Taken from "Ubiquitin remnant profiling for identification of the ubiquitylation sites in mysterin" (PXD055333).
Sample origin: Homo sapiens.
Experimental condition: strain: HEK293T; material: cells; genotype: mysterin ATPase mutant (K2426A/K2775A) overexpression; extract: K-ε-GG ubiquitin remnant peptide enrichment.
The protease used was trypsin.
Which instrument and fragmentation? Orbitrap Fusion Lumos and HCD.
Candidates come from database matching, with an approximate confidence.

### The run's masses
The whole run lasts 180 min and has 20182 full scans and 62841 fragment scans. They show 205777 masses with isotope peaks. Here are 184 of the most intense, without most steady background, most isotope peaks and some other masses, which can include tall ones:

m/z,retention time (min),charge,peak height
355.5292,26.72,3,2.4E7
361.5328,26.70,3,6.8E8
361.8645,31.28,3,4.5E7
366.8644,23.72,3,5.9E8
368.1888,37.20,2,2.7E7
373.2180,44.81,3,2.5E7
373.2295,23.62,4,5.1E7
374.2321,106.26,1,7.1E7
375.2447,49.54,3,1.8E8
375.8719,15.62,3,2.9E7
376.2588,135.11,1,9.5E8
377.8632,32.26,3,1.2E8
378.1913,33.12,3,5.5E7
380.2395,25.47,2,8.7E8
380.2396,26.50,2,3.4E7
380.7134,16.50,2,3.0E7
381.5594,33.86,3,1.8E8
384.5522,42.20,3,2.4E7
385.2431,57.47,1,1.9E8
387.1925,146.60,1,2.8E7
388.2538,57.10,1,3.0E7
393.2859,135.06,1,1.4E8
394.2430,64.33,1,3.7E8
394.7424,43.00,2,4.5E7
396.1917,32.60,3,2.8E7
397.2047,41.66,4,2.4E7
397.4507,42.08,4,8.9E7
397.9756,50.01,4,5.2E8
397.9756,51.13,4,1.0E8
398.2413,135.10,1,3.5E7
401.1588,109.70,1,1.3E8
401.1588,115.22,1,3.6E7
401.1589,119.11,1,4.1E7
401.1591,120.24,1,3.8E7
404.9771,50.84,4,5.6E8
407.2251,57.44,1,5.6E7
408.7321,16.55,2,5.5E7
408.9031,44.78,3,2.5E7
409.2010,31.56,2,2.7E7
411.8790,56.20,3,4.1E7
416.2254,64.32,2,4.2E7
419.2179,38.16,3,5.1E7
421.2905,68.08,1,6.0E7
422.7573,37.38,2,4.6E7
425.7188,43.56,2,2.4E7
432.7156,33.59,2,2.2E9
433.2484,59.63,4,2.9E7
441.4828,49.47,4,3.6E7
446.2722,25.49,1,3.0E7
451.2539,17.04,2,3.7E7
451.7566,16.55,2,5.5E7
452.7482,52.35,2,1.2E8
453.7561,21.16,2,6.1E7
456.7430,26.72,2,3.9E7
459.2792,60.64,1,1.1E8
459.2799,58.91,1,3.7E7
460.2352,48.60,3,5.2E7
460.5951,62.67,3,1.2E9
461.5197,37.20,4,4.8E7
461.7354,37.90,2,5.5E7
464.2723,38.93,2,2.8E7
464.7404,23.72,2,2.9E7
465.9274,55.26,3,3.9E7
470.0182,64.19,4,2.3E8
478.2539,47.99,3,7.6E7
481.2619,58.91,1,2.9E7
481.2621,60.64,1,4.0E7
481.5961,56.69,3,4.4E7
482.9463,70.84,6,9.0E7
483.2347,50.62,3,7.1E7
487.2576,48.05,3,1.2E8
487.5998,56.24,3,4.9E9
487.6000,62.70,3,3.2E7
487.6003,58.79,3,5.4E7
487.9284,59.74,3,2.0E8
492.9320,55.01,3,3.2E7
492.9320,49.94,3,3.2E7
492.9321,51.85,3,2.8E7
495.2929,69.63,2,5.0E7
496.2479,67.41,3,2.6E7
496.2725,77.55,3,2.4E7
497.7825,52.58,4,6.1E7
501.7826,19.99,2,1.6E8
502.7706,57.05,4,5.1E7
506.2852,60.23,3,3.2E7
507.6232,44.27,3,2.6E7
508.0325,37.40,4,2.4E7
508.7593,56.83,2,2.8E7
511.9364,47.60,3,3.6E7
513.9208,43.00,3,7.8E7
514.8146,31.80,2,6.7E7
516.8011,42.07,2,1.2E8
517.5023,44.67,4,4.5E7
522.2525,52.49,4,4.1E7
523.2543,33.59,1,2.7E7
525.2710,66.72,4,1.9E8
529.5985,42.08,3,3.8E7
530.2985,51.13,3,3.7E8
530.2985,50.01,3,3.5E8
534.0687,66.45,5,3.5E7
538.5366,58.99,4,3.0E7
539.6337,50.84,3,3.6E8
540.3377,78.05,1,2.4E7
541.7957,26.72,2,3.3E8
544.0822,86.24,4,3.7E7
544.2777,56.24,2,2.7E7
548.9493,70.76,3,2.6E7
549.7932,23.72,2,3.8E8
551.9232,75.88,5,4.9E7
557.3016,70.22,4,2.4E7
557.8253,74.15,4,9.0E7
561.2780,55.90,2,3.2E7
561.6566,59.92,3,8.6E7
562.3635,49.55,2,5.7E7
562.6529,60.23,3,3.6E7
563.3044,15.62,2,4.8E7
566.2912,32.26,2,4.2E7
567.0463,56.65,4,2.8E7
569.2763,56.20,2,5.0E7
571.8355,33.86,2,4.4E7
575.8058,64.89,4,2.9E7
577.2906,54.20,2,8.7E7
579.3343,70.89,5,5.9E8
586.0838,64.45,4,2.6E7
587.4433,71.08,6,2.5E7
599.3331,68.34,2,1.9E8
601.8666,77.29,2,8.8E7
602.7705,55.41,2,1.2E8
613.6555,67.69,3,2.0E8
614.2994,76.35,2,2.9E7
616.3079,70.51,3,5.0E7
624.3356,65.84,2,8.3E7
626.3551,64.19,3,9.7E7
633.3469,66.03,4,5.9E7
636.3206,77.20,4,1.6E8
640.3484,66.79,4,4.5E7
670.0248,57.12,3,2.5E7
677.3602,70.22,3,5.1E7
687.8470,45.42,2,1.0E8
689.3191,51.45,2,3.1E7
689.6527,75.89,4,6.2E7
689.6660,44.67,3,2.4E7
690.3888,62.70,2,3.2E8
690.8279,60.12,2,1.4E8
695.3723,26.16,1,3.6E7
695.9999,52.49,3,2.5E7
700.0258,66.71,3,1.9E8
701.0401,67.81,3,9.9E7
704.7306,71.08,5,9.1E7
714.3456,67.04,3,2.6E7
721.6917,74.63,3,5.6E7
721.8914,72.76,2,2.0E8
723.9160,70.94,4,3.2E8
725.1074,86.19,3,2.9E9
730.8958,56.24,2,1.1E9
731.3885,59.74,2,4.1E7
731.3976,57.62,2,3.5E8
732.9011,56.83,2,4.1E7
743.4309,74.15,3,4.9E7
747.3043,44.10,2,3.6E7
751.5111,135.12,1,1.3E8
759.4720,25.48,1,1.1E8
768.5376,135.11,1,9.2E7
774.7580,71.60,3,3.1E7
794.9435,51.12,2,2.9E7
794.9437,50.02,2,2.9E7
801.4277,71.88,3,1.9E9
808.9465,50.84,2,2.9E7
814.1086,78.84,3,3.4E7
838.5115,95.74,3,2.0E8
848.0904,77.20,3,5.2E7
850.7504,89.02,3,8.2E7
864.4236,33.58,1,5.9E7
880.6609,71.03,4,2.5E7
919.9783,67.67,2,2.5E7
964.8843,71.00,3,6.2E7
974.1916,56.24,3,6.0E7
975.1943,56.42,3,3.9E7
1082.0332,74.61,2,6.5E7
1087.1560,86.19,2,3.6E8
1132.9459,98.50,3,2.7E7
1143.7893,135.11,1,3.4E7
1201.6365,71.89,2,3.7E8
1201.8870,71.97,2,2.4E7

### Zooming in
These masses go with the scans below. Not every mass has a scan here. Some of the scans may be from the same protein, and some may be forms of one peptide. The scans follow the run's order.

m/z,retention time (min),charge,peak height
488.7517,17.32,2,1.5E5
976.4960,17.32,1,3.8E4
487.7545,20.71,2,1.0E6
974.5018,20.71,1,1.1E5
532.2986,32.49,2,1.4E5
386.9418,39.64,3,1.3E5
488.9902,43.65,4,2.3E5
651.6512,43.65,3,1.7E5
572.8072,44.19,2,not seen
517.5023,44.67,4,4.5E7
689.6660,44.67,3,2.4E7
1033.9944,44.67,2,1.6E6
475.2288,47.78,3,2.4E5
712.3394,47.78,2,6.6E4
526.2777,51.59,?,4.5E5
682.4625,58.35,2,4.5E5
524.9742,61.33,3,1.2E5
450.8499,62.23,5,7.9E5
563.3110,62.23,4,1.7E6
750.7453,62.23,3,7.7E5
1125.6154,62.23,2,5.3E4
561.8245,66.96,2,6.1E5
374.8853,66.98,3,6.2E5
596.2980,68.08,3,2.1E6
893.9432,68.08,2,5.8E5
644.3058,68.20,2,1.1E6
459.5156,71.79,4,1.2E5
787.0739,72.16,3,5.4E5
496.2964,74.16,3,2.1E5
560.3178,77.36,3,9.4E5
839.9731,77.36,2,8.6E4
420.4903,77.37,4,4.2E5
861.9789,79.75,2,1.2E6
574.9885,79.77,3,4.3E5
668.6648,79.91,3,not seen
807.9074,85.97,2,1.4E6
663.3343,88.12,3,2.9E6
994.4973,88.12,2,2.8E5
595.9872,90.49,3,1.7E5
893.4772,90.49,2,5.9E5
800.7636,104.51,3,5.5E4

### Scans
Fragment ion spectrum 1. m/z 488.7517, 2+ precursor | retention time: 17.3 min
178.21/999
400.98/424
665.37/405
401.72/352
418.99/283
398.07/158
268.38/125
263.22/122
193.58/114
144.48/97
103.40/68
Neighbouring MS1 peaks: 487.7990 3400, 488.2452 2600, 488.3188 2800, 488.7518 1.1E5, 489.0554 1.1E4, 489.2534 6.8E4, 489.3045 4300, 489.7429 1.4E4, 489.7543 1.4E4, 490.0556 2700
Best match: SSHK[GG]TFR - 90%
From: Large ribosomal subunit protein eL39 (RPL39, P62891)
Assignments: 401.72: y5++, 665.37: y4

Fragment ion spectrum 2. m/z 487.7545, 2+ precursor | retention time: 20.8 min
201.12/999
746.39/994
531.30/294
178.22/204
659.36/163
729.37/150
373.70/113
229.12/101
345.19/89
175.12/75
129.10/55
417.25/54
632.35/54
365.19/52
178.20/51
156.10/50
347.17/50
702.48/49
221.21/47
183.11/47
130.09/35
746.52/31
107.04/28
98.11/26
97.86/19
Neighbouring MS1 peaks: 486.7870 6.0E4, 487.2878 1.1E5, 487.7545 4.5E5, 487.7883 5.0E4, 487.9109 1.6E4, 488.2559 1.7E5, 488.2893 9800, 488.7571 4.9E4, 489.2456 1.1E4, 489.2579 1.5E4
Best match: DISQNK[GG]R - 99%
From: Heat shock 70 kDa protein 1A (HSPA1A, P0DMV8) (or a close relative)
Assignments: 175.12: y1, 201.12: a2, 229.12: b2, 365.19: y5-NH3++, 373.70: y5++, 417.25: y2, 531.30: y3, 659.36: y4, 729.37: y5-NH3, 746.39: y5

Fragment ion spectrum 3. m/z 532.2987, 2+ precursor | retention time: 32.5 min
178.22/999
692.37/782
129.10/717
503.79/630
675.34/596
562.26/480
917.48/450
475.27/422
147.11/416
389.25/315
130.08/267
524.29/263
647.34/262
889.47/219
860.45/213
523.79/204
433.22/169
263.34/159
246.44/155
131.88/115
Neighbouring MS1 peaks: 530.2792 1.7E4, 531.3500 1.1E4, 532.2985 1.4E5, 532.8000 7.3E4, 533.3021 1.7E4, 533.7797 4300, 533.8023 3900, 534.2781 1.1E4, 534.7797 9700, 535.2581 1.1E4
Best match: unassigned

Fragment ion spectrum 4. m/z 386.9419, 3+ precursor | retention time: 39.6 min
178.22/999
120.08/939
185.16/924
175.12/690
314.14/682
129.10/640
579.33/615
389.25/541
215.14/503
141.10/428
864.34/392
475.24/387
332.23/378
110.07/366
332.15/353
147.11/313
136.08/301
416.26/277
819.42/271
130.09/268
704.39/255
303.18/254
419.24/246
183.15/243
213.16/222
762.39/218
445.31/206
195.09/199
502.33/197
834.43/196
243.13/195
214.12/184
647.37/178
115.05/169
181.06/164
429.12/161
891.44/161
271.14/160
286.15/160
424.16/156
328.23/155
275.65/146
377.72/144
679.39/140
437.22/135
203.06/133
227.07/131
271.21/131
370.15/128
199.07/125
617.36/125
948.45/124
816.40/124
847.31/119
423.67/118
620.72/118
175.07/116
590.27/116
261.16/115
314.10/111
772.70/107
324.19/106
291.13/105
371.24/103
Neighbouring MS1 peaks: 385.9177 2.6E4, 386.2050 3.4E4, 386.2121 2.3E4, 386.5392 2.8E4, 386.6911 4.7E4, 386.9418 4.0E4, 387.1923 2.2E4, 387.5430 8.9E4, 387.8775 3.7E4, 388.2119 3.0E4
Best match: none found

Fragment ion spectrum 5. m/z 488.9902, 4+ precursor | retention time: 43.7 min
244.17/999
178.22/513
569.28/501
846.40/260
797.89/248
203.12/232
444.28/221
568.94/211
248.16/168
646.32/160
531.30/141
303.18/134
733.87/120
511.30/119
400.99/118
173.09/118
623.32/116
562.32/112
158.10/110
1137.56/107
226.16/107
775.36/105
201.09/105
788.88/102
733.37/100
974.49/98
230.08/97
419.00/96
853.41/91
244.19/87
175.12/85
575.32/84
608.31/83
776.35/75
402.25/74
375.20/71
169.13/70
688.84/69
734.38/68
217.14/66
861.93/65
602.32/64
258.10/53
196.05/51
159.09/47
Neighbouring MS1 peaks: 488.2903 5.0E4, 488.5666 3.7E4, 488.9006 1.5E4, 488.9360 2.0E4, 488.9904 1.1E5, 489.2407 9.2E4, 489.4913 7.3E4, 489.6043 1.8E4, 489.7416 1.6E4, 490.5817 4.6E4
Best match: MVQEAEKYKAEDEVQR - 99%
From: Heat shock 70 kDa protein 1A (HSPA1A, P0DMV8)
Assignments: 175.12: y1, 203.12: a2, 303.18: y2, 402.25: y3, 531.30: y4, 569.28: y9++, 646.32: y5, 688.84: y11-H2O++, 733.37: y12++, 733.87: y12++ 13C, 775.36: y6, 776.35: b13++, 788.88: y13-H2O++, 797.89: y13++, 846.40: y7, 853.41: y14-NH3++, 861.93: y14++, 974.49: y8, 1137.56: y9

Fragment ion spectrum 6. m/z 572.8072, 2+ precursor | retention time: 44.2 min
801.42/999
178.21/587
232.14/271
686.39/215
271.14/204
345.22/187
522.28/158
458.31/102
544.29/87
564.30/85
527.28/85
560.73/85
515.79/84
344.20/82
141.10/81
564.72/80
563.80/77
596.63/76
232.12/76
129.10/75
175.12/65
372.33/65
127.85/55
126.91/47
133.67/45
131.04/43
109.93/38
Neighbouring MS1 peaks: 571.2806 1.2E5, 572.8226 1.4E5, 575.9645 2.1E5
Best match: TK[GG]DNNLLGR - 99%
From: Heat shock 70 kDa protein 1A (HSPA1A, P0DMV8) (or a close relative)
Assignments: 175.12: y1, 232.14: y2, 344.20: b2, 345.22: y3, 458.31: y4, 522.28: y8++, 563.80: prec-H2O++, 564.30: prec-H2O++ 13C, 686.39: y6, 801.42: y7

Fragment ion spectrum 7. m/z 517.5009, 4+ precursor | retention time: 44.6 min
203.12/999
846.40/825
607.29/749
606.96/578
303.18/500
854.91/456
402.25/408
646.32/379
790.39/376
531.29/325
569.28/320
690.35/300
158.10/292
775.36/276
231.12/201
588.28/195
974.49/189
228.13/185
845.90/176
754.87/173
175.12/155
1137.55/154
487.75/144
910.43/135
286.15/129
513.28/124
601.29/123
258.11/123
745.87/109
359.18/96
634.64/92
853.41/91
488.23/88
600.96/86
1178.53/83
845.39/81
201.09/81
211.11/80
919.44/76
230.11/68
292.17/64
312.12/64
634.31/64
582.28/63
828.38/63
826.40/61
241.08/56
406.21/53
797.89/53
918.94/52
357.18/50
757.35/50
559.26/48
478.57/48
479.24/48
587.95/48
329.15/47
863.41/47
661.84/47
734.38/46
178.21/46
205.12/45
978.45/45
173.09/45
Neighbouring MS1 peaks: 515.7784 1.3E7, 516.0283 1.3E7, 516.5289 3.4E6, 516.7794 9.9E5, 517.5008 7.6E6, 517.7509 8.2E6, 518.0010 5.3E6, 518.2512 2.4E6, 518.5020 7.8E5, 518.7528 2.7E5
Relative to scan 5, this peptide measures about 114.04 Da heavier. Recurring here: scan 5's y3, y4, y5, y6, y7, y8, y9 and y9++. Shifted by that mass, divided by the ion's charge: that scan's y12++ to 790.39, y13++ to 854.91, y14++ to 918.94.
Best match: MVQEAEK[GG]YKAEDEVQR - 99%
From: Heat shock 70 kDa protein 1A (HSPA1A, P0DMV8)
Assignments: 173.09: int EA-CO, 175.12: y1, 201.09: int EA, 203.12: a2, 228.13: int VQ, 230.11: int QE-CO, 231.12: b2, 258.11: int QE, 286.15: y2-NH3, 292.17: int YK, 303.18: y2, 329.15: int QEA, 357.18: int VQE, 359.18: b3, 402.25: y3, 406.21: int K[GG]Y, 479.24: y8-NH3++, 487.75: y8++, 513.28: y4-H2O, 531.29: y4, 559.26: b5, 569.28: y9++, 646.32: y5, 690.35: y10++, 745.87: y11-H2O++, 754.87: y11++, 757.35: y6-H2O, 775.36: y6, 790.39: y12++, 828.38: y7-H2O, 845.90: y13-H2O++, 846.40: y7, 854.91: y13++, 910.43: y14-NH3++, 918.94: y14++, 919.44: y14++ 13C, 974.49: y8, 1137.55: y9

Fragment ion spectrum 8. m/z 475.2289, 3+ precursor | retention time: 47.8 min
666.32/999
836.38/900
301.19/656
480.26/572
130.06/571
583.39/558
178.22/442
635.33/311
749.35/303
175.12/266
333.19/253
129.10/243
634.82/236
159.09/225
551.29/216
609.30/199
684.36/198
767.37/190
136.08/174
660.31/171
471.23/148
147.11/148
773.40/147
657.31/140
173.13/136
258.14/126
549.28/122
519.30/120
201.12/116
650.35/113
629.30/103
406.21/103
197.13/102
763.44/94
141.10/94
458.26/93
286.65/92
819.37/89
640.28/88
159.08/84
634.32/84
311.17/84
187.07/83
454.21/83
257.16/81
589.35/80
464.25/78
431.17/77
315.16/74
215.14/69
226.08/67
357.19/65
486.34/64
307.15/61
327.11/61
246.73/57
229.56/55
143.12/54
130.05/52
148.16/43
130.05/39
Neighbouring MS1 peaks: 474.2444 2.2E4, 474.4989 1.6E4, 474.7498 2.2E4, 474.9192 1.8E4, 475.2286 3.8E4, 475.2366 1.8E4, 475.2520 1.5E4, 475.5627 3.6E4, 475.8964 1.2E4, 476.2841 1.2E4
Best match: K[GG]NNWTGEFSAR - 99%
From: BRISC and BRCA1-A complex member 2 (BABAM2, Q9NXR7)
Assignments: 159.09: W immonium, 175.12: y1, 333.19: y3, 357.19: b2, 471.23: b3, 480.26: y4, 609.30: y5, 657.31: b4, 666.32: y6, 767.37: y7

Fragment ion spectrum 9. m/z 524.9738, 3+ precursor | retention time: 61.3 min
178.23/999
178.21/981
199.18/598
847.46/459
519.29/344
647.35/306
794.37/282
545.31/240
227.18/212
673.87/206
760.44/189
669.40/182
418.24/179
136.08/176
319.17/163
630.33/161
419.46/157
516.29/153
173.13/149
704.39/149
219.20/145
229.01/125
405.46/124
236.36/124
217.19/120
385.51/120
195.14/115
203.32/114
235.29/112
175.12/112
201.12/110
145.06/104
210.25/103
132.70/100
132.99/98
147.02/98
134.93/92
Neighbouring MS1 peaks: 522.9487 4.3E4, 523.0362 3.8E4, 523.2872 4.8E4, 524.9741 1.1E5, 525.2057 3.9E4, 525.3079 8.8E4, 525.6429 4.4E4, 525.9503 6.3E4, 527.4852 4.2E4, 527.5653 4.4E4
Best match: ILSGLK[GG]SLQTVSGR - 99%
From: Apoptosis inhibitor 5 (API5, Q9BZZ5)
Assignments: 175.12: y1, 199.18: a2, 227.18: b2, 319.17: y3, 418.24: y4, 519.29: y5, 545.31: y9++, 647.35: y6, 673.87: y12++, 760.44: y7, 847.46: y8

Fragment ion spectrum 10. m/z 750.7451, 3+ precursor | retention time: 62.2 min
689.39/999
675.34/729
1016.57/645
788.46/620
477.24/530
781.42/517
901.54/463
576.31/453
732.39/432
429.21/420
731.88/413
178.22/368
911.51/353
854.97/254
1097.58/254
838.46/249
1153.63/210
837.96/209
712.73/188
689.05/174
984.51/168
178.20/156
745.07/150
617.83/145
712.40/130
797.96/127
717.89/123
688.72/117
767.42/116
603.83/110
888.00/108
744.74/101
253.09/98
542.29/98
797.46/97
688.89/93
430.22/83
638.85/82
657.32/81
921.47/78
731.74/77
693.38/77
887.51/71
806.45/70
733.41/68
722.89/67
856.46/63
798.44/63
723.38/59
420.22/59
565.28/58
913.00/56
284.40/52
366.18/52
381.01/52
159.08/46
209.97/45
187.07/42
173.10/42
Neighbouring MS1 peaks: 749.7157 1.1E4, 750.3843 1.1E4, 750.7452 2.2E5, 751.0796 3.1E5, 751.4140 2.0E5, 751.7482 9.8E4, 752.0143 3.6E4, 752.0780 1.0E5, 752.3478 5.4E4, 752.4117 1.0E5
Best match: DAK[GG]LDKAQIHDLVLVGGSTR - 99%
From: Heat shock 70 kDa protein 1A (HSPA1A, P0DMV8)
Assignments: 159.08: a2, 173.10: y3-H2O++, 187.07: b2, 253.09: int HD, 420.22: y4, 429.21: b3, 477.24: y5, 542.29: b4, 576.31: y6, 617.83: b10++, 657.32: b5, 675.34: b11++, 688.72: y18+++, 688.89: y13-H2O++, 689.05: y18+++ 13C, 689.39: y7, 712.40: y19+++, 712.73: y19+++ 13C, 731.88: b12++, 732.39: b12++ 13C, 733.41: y14++, 744.74: prec-H2O+++, 745.07: prec-NH3+++, 781.42: b13++, 788.46: y8, 797.46: y15++, 797.96: y15++ 13C, 837.96: b14++, 838.46: b14++ 13C, 854.97: y16++, 856.46: b7, 887.51: b15++, 901.54: y9, 911.51: y17++, 984.51: b8, 1016.57: y10, 1097.58: b9, 1153.63: y11

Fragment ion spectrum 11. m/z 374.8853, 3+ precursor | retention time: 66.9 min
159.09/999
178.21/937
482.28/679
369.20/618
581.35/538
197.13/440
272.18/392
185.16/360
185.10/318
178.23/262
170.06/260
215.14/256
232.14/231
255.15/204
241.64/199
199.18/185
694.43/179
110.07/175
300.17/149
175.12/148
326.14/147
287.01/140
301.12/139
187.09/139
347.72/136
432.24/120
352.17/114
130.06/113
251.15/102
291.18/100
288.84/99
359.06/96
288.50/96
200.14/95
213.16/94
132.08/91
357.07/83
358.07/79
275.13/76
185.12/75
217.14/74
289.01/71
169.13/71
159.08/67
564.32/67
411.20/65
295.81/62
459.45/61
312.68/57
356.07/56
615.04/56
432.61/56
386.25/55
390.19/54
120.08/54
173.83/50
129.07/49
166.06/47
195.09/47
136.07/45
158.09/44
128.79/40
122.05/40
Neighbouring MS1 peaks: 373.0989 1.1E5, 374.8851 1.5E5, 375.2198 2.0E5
Best match: ELWLVIHGR - 99%
From: Cytochrome b5 type B (CYB5B, O43169)
Assignments: 110.07: H immonium, 158.09: y1-NH3, 159.09: W immonium, 175.12: y1, 185.10: y3++, 185.16: int LV-CO, 213.16: int LV, 215.14: a2, 232.14: y2, 241.64: y4++, 251.15: int IH, 272.18: int LW-CO, 291.18: y5++, 300.17: int LW, 347.72: y6++, 352.17: y3-NH3, 369.20: y3, 411.20: b3-H2O, 432.24: y7-NH3++, 482.28: y4, 564.32: y5-NH3, 581.35: y5, 694.43: y6

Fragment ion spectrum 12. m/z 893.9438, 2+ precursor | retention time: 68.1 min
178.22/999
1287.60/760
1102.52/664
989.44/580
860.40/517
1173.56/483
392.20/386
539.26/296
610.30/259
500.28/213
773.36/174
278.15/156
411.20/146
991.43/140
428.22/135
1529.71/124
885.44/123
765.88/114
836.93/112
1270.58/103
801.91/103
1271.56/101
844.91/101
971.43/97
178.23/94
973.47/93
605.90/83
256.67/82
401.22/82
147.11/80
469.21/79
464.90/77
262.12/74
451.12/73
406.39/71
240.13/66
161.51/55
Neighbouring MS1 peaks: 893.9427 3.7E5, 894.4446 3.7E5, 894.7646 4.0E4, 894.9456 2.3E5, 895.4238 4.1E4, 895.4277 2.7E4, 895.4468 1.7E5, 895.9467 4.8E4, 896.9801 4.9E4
Best match: VSAK[GG]NALESYAFNMK - 99%
From: Heat shock 70 kDa protein 1A (HSPA1A, P0DMV8)
Assignments: 147.11: y1, 240.13: b3-H2O, 262.12: int FN, 278.15: y2, 392.20: y3, 401.22: int SAK[GG], 428.22: int AK[GG]N, 469.21: int SYAF, 500.28: b4, 539.26: y4, 610.30: y5, 773.36: y6, 860.40: y7, 885.44: prec-NH3++, 971.43: y8-H2O, 989.44: y8, 1102.52: y9, 1173.56: y10, 1270.58: y11-NH3, 1287.60: y11

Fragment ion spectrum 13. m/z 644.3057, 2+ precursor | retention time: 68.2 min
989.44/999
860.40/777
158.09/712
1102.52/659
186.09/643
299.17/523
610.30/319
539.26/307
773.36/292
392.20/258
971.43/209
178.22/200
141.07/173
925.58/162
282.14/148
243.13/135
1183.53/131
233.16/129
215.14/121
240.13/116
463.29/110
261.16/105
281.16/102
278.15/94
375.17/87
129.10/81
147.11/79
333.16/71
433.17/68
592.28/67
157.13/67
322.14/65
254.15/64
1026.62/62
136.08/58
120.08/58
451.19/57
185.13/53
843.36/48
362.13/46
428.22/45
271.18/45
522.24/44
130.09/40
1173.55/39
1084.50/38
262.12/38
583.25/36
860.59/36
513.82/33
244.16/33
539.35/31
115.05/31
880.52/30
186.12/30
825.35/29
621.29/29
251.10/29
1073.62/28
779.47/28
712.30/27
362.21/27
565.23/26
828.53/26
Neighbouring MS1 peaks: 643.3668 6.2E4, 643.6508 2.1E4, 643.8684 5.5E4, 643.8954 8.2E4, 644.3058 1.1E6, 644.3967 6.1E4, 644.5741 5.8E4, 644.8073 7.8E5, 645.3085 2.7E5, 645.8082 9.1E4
Against scan 12, this peptide measures about 499.28 Da lighter. Recurring here: that scan's y3, y4, y5, y6, y7, y8, y9 and y10.
Best match: NALESYAFNMK - 99%
From: Heat shock 70 kDa protein 1A (HSPA1A, P0DMV8) (or a close relative)
Assignments: 120.08: F immonium, 129.10: y1-H2O, 130.09: y1-NH3, 136.08: Y immonium, 147.11: y1, 157.13: int AL-CO, 158.09: a2, 185.13: int AL, 186.09: b2, 215.14: int LE-CO, 243.13: int LE, 251.10: int SY, 262.12: int FN, 271.18: a3, 278.15: y2, 281.16: b3-H2O, 282.14: b3-NH3, 299.17: b3, 322.14: int SYA, 333.16: int AFN, 375.17: y3-NH3, 392.20: y3, 428.22: b4, 522.24: y4-NH3, 539.26: y4, 610.30: y5, 773.36: y6, 843.36: y7-NH3, 860.40: y7, 971.43: y8-H2O, 989.44: y8, 1084.50: y9-H2O, 1102.52: y9, 1173.55: y10

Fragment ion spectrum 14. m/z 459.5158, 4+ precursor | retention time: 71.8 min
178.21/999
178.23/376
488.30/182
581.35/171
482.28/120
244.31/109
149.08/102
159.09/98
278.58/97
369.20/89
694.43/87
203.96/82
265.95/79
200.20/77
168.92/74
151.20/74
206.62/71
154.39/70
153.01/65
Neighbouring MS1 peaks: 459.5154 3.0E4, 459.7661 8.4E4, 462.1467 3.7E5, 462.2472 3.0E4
Against scan 11, the neutral mass is about 712.40 Da heavier. Recurring here: that scan's y3, y4, y5 and y6.
Best match: RNSLK[GG]ELWLVIHGR - 90%
From: Cytochrome b5 type B (CYB5B, O43169)
Assignments: 159.09: W immonium, 369.20: y3, 482.28: y4, 581.35: y5, 694.43: y6

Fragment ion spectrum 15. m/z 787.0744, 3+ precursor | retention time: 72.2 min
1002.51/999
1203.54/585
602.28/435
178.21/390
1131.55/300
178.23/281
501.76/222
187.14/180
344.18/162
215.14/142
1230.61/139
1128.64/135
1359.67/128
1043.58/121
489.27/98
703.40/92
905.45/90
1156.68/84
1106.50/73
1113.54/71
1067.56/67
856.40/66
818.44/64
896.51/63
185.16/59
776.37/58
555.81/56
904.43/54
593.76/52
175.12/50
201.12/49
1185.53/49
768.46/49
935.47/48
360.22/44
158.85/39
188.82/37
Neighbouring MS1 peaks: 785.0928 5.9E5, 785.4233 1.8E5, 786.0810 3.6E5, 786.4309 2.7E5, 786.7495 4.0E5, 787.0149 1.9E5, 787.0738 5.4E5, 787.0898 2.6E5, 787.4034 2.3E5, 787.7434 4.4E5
Best match: VIQK[GG]ALEFIPSDQQNEMVR - 90%
From: Pumilio homolog 1 (PUM1, Q14671)
Assignments: 175.12: y1, 185.16: a2, 593.76: y10-NH3++, 602.28: y10++, 776.37: y6, 896.51: b7, 904.43: y7, 1043.58: b8, 1106.50: y9, 1156.68: b9, 1185.53: y10-H2O, 1203.54: y10

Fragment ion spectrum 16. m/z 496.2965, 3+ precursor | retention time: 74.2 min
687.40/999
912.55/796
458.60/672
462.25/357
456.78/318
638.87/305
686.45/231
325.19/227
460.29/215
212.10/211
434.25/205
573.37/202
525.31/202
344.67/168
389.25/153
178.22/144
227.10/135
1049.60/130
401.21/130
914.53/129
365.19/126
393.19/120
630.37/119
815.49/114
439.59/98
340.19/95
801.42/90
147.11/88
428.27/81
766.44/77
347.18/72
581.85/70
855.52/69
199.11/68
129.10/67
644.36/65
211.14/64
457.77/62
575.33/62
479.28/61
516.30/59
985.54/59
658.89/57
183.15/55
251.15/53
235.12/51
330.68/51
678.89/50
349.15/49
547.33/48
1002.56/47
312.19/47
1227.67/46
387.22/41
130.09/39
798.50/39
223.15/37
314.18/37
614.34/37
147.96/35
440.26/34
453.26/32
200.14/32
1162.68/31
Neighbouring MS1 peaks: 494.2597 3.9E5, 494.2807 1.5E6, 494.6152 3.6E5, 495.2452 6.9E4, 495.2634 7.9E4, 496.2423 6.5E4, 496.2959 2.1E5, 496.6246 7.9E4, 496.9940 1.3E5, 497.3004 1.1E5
Best match: no reliable match

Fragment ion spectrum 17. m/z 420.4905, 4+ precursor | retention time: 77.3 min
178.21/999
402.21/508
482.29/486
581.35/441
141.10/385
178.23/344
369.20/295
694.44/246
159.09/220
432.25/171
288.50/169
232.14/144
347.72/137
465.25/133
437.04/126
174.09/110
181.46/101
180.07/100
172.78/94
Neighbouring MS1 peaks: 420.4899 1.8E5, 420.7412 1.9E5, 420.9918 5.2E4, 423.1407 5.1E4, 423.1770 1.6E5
Against scan 14, this peptide measures about 156.10 Da lighter. Shared peaks include that scan's y3, y4, y5 and y6.
Best match: NSLK[GG]ELWLVIHGR - 90%
From: Cytochrome b5 type B (CYB5B, O43169)
Assignments: 159.09: W immonium, 174.09: a2, 232.14: y2, 347.72: y6++, 369.20: y3, 432.25: y7-NH3++, 482.29: y4, 581.35: y5, 694.44: y6

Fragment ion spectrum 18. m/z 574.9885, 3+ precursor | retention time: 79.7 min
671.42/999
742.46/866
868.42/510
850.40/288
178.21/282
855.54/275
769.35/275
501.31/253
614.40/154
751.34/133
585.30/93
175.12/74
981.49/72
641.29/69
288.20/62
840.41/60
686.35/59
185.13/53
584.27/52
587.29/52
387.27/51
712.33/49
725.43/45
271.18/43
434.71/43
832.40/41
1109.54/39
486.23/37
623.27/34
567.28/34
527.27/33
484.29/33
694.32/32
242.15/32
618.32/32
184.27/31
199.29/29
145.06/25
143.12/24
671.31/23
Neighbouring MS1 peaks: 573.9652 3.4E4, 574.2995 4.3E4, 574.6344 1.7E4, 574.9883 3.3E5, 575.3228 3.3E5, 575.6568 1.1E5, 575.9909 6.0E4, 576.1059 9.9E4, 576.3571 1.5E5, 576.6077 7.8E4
Best match: [Gln->pyro-Glu]-QATK[GG]DAGVIAGLNVLR - 99%
From: Heat shock 70 kDa protein 1A (HSPA1A, P0DMV8) (or a close relative)
Assignments: 175.12: y1, 185.13: int IA, 242.15: int IAG, 271.18: y2-NH3, 288.20: y2, 387.27: y3, 434.71: b8++, 484.29: y4-NH3, 486.23: int K[GG]DAG, 501.31: y4, 614.40: y5, 641.29: b5, 671.42: y6, 694.32: b6-H2O, 712.33: b6, 725.43: y7-NH3, 742.46: y7, 751.34: b7-H2O, 769.35: b7, 850.40: b8-H2O, 855.54: y8, 868.42: b8, 981.49: b9

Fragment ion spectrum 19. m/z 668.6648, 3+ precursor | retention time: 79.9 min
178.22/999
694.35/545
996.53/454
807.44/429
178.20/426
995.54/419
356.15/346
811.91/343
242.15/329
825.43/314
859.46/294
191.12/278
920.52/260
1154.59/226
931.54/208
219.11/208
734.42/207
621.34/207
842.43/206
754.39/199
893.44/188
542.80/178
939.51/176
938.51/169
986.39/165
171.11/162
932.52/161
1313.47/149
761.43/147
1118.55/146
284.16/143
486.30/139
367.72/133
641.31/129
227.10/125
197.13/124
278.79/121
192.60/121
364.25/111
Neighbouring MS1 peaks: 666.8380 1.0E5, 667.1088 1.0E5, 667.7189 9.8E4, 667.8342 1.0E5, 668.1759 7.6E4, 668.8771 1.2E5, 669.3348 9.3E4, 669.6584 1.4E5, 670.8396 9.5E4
Best match: AFYPEEISSM[Oxidation]VLTK[GG]MK - 60%; else AFYPEEISSM[Oxidation]VLTKMK[GG] - 25%
Same sequence; the site is what is uncertain.
From: Heat shock 70 kDa protein 1A (HSPA1A, P0DMV8)
Assignments for the leading candidate: 191.12: a2, 219.11: b2, 356.15: int PEE, 621.34: y4, 734.42: y5, 811.91: y13++, 893.44: y14++, 1154.59: y9

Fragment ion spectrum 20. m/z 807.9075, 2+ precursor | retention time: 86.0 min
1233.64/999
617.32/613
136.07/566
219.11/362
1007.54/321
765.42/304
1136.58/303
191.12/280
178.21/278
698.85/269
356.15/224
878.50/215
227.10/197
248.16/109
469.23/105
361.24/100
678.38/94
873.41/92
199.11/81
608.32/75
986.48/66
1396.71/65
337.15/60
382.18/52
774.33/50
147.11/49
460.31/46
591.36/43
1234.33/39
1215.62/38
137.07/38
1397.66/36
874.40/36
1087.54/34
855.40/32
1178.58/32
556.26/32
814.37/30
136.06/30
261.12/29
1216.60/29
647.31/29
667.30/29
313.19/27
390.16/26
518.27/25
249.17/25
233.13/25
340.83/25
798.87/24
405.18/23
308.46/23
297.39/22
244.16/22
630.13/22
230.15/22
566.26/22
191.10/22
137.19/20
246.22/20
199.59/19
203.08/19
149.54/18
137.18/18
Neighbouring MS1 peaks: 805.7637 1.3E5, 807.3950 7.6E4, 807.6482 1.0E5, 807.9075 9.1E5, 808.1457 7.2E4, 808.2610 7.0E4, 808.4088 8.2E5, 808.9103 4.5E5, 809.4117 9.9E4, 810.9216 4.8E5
Best match: AFYPEEISSMVLTK - 99%
From: Heat shock 70 kDa protein 1A (HSPA1A, P0DMV8) (or a close relative)
Assignments: 136.07: Y immonium, 147.11: y1, 191.12: a2, 199.11: int PE-CO, 219.11: b2, 227.10: int PE, 230.15: y2-H2O, 233.13: int YP-CO, 248.16: y2, 261.12: int YP, 356.15: int PEE, 361.24: y3, 382.18: b3, 390.16: int YPE, 405.18: int SSMV, 460.31: y4, 469.23: int PEEI, 556.26: int PEEIS, 591.36: y5, 608.32: y11-H2O++, 617.32: y11++, 678.38: y6, 698.85: y12++, 765.42: y7, 878.50: y8, 1007.54: y9, 1136.58: y10, 1215.62: y11-H2O, 1233.64: y11, 1396.71: y12

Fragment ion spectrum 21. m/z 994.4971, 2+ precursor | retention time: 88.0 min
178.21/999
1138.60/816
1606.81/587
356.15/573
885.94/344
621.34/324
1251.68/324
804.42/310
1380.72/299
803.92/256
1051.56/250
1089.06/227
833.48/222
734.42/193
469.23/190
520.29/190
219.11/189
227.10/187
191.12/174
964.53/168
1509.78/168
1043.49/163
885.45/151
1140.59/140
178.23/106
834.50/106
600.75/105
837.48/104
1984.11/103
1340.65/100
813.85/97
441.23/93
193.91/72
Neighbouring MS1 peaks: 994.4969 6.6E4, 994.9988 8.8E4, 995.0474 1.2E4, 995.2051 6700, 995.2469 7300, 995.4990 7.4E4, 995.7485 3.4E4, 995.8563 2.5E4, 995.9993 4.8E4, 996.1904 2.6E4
Against scan 20, the neutral mass is about 373.18 Da heavier. Recurring here: scan 20's b2. Moved by the same mass: that scan's y1 to 520.29 (y3 here), y2 to 621.34 (y4 here), y3 to 734.42 (y5 here), y4 to 833.48 (y6 here), y5 to 964.53 (y7 here).
Best match: AFYPEEISSMVLTK[GG]MK - 95%
From: Heat shock 70 kDa protein 1A (HSPA1A, P0DMV8)
Assignments: 191.12: a2, 219.11: b2, 227.10: int PE, 356.15: int PEE, 469.23: int PEEI, 520.29: y3, 621.34: y4, 734.42: y5, 803.92: y13++, 804.42: y13++ 13C, 833.48: y6, 885.45: y14++, 964.53: y7, 1051.56: y8, 1138.60: y9, 1251.68: y10, 1380.72: y11, 1509.78: y12, 1606.81: y13

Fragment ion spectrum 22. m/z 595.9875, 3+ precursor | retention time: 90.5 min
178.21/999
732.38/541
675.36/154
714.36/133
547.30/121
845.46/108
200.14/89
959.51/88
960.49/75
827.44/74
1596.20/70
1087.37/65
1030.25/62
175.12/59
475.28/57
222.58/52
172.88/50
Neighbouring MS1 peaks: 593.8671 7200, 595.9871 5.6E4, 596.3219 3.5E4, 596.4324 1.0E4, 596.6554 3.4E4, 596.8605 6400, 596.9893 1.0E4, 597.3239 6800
Best match: [Acetyl]-GC[Carbamidomethyl]K[GG]VLLNIGQQMLR - 99%
From: High affinity cationic amino acid transporter 1 (SLC7A1, P30825)
Assignments: 175.12: y1, 547.30: y4, 675.36: y5, 714.36: b5, 732.38: y6, 827.44: b6, 845.46: y7, 959.51: y8

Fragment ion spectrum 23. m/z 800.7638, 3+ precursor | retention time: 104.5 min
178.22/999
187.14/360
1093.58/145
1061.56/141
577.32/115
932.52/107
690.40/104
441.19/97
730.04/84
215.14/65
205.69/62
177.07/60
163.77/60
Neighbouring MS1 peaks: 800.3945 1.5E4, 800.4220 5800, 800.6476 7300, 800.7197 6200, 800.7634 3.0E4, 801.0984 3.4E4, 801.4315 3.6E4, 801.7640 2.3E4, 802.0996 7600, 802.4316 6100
Best match: TLPDEVLTK[GG]EVEELILTESK - 90%
From: Apoptosis inhibitor 5 (API5, Q9BZZ5)
Assignments: 187.14: a2, 215.14: b2, 441.19: int PDEV, 577.32: y5, 690.40: y6, 932.52: y8, 1061.56: y9, 1093.58: y18++

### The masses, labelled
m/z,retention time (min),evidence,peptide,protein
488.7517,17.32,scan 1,SSHK[GG]TFR,RPL39
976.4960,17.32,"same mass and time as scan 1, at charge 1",SSHK[GG]TFR,RPL39
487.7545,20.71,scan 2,DISQNK[GG]R,HSPA1A (or a close relative)
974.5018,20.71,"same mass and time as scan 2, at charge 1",DISQNK[GG]R,HSPA1A (or a close relative)
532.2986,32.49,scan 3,unlabelled,-
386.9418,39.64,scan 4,unlabelled,-
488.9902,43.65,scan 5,MVQEAEKYKAEDEVQR,HSPA1A
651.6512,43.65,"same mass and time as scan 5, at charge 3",MVQEAEKYKAEDEVQR,HSPA1A
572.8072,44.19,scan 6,TK[GG]DNNLLGR,HSPA1A (or a close relative)
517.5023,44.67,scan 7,MVQEAEK[GG]YKAEDEVQR,HSPA1A
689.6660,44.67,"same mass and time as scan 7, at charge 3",MVQEAEK[GG]YKAEDEVQR,HSPA1A
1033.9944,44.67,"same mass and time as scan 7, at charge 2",MVQEAEK[GG]YKAEDEVQR,HSPA1A
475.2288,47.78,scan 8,K[GG]NNWTGEFSAR,BABAM2
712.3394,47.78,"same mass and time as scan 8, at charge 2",K[GG]NNWTGEFSAR,BABAM2
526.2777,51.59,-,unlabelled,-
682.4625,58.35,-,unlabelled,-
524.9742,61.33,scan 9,ILSGLK[GG]SLQTVSGR,API5
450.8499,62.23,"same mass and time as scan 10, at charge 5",DAK[GG]LDKAQIHDLVLVGGSTR,HSPA1A
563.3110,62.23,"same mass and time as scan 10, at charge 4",DAK[GG]LDKAQIHDLVLVGGSTR,HSPA1A
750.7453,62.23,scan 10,DAK[GG]LDKAQIHDLVLVGGSTR,HSPA1A
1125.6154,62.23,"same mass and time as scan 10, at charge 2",DAK[GG]LDKAQIHDLVLVGGSTR,HSPA1A
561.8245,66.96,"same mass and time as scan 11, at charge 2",ELWLVIHGR,CYB5B
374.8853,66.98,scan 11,ELWLVIHGR,CYB5B
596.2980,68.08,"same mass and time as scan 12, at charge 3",VSAK[GG]NALESYAFNMK,HSPA1A
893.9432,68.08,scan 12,VSAK[GG]NALESYAFNMK,HSPA1A
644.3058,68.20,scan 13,NALESYAFNMK,HSPA1A (or a close relative)
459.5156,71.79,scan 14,RNSLK[GG]ELWLVIHGR,CYB5B
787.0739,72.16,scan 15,VIQK[GG]ALEFIPSDQQNEMVR,PUM1
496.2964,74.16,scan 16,unlabelled,-
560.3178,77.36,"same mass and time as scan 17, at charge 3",NSLK[GG]ELWLVIHGR,CYB5B
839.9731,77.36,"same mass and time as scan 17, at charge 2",NSLK[GG]ELWLVIHGR,CYB5B
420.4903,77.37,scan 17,NSLK[GG]ELWLVIHGR,CYB5B
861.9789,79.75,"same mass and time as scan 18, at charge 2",[Gln->pyro-Glu]-QATK[GG]DAGVIAGLNVLR,HSPA1A (or a close relative)
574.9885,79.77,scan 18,[Gln->pyro-Glu]-QATK[GG]DAGVIAGLNVLR,HSPA1A (or a close relative)
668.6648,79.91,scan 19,AFYPEEISSM[Oxidation]VLTK[GG]MK (site uncertain),HSPA1A
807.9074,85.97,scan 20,AFYPEEISSMVLTK,HSPA1A (or a close relative)
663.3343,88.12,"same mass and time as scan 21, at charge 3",AFYPEEISSMVLTK[GG]MK,HSPA1A
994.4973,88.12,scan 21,AFYPEEISSMVLTK[GG]MK,HSPA1A
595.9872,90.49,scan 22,[Acetyl]-GC[Carbamidomethyl]K[GG]VLLNIGQQMLR,SLC7A1
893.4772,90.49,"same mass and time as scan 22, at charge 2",[Acetyl]-GC[Carbamidomethyl]K[GG]VLLNIGQQMLR,SLC7A1
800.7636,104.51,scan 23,TLPDEVLTK[GG]EVEELILTESK,API5

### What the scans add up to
- Scans 2, 5, 6, 7, 10, 12, 13, 18, 19, 20 and 21: 9 peptides of Heat shock 70 kDa protein 1A (HSPA1A, P0DMV8). These scans cover residues 113-128, 156-171, 252-258, 323-342, 450-458, 518-533 and 536-550 of its 641 residues. 5 of the peptides could also come from a close relative.
- Scans 9 and 23: 2 peptides of Apoptosis inhibitor 5 (API5, Q9BZZ5). These scans cover residues 161-180 and 197-210 of its 524 residues.
- Scans 11, 14 and 17: 3 peptides of Cytochrome b5 type B (CYB5B, O43169). These scans cover residues 35-48 of its 150 residues.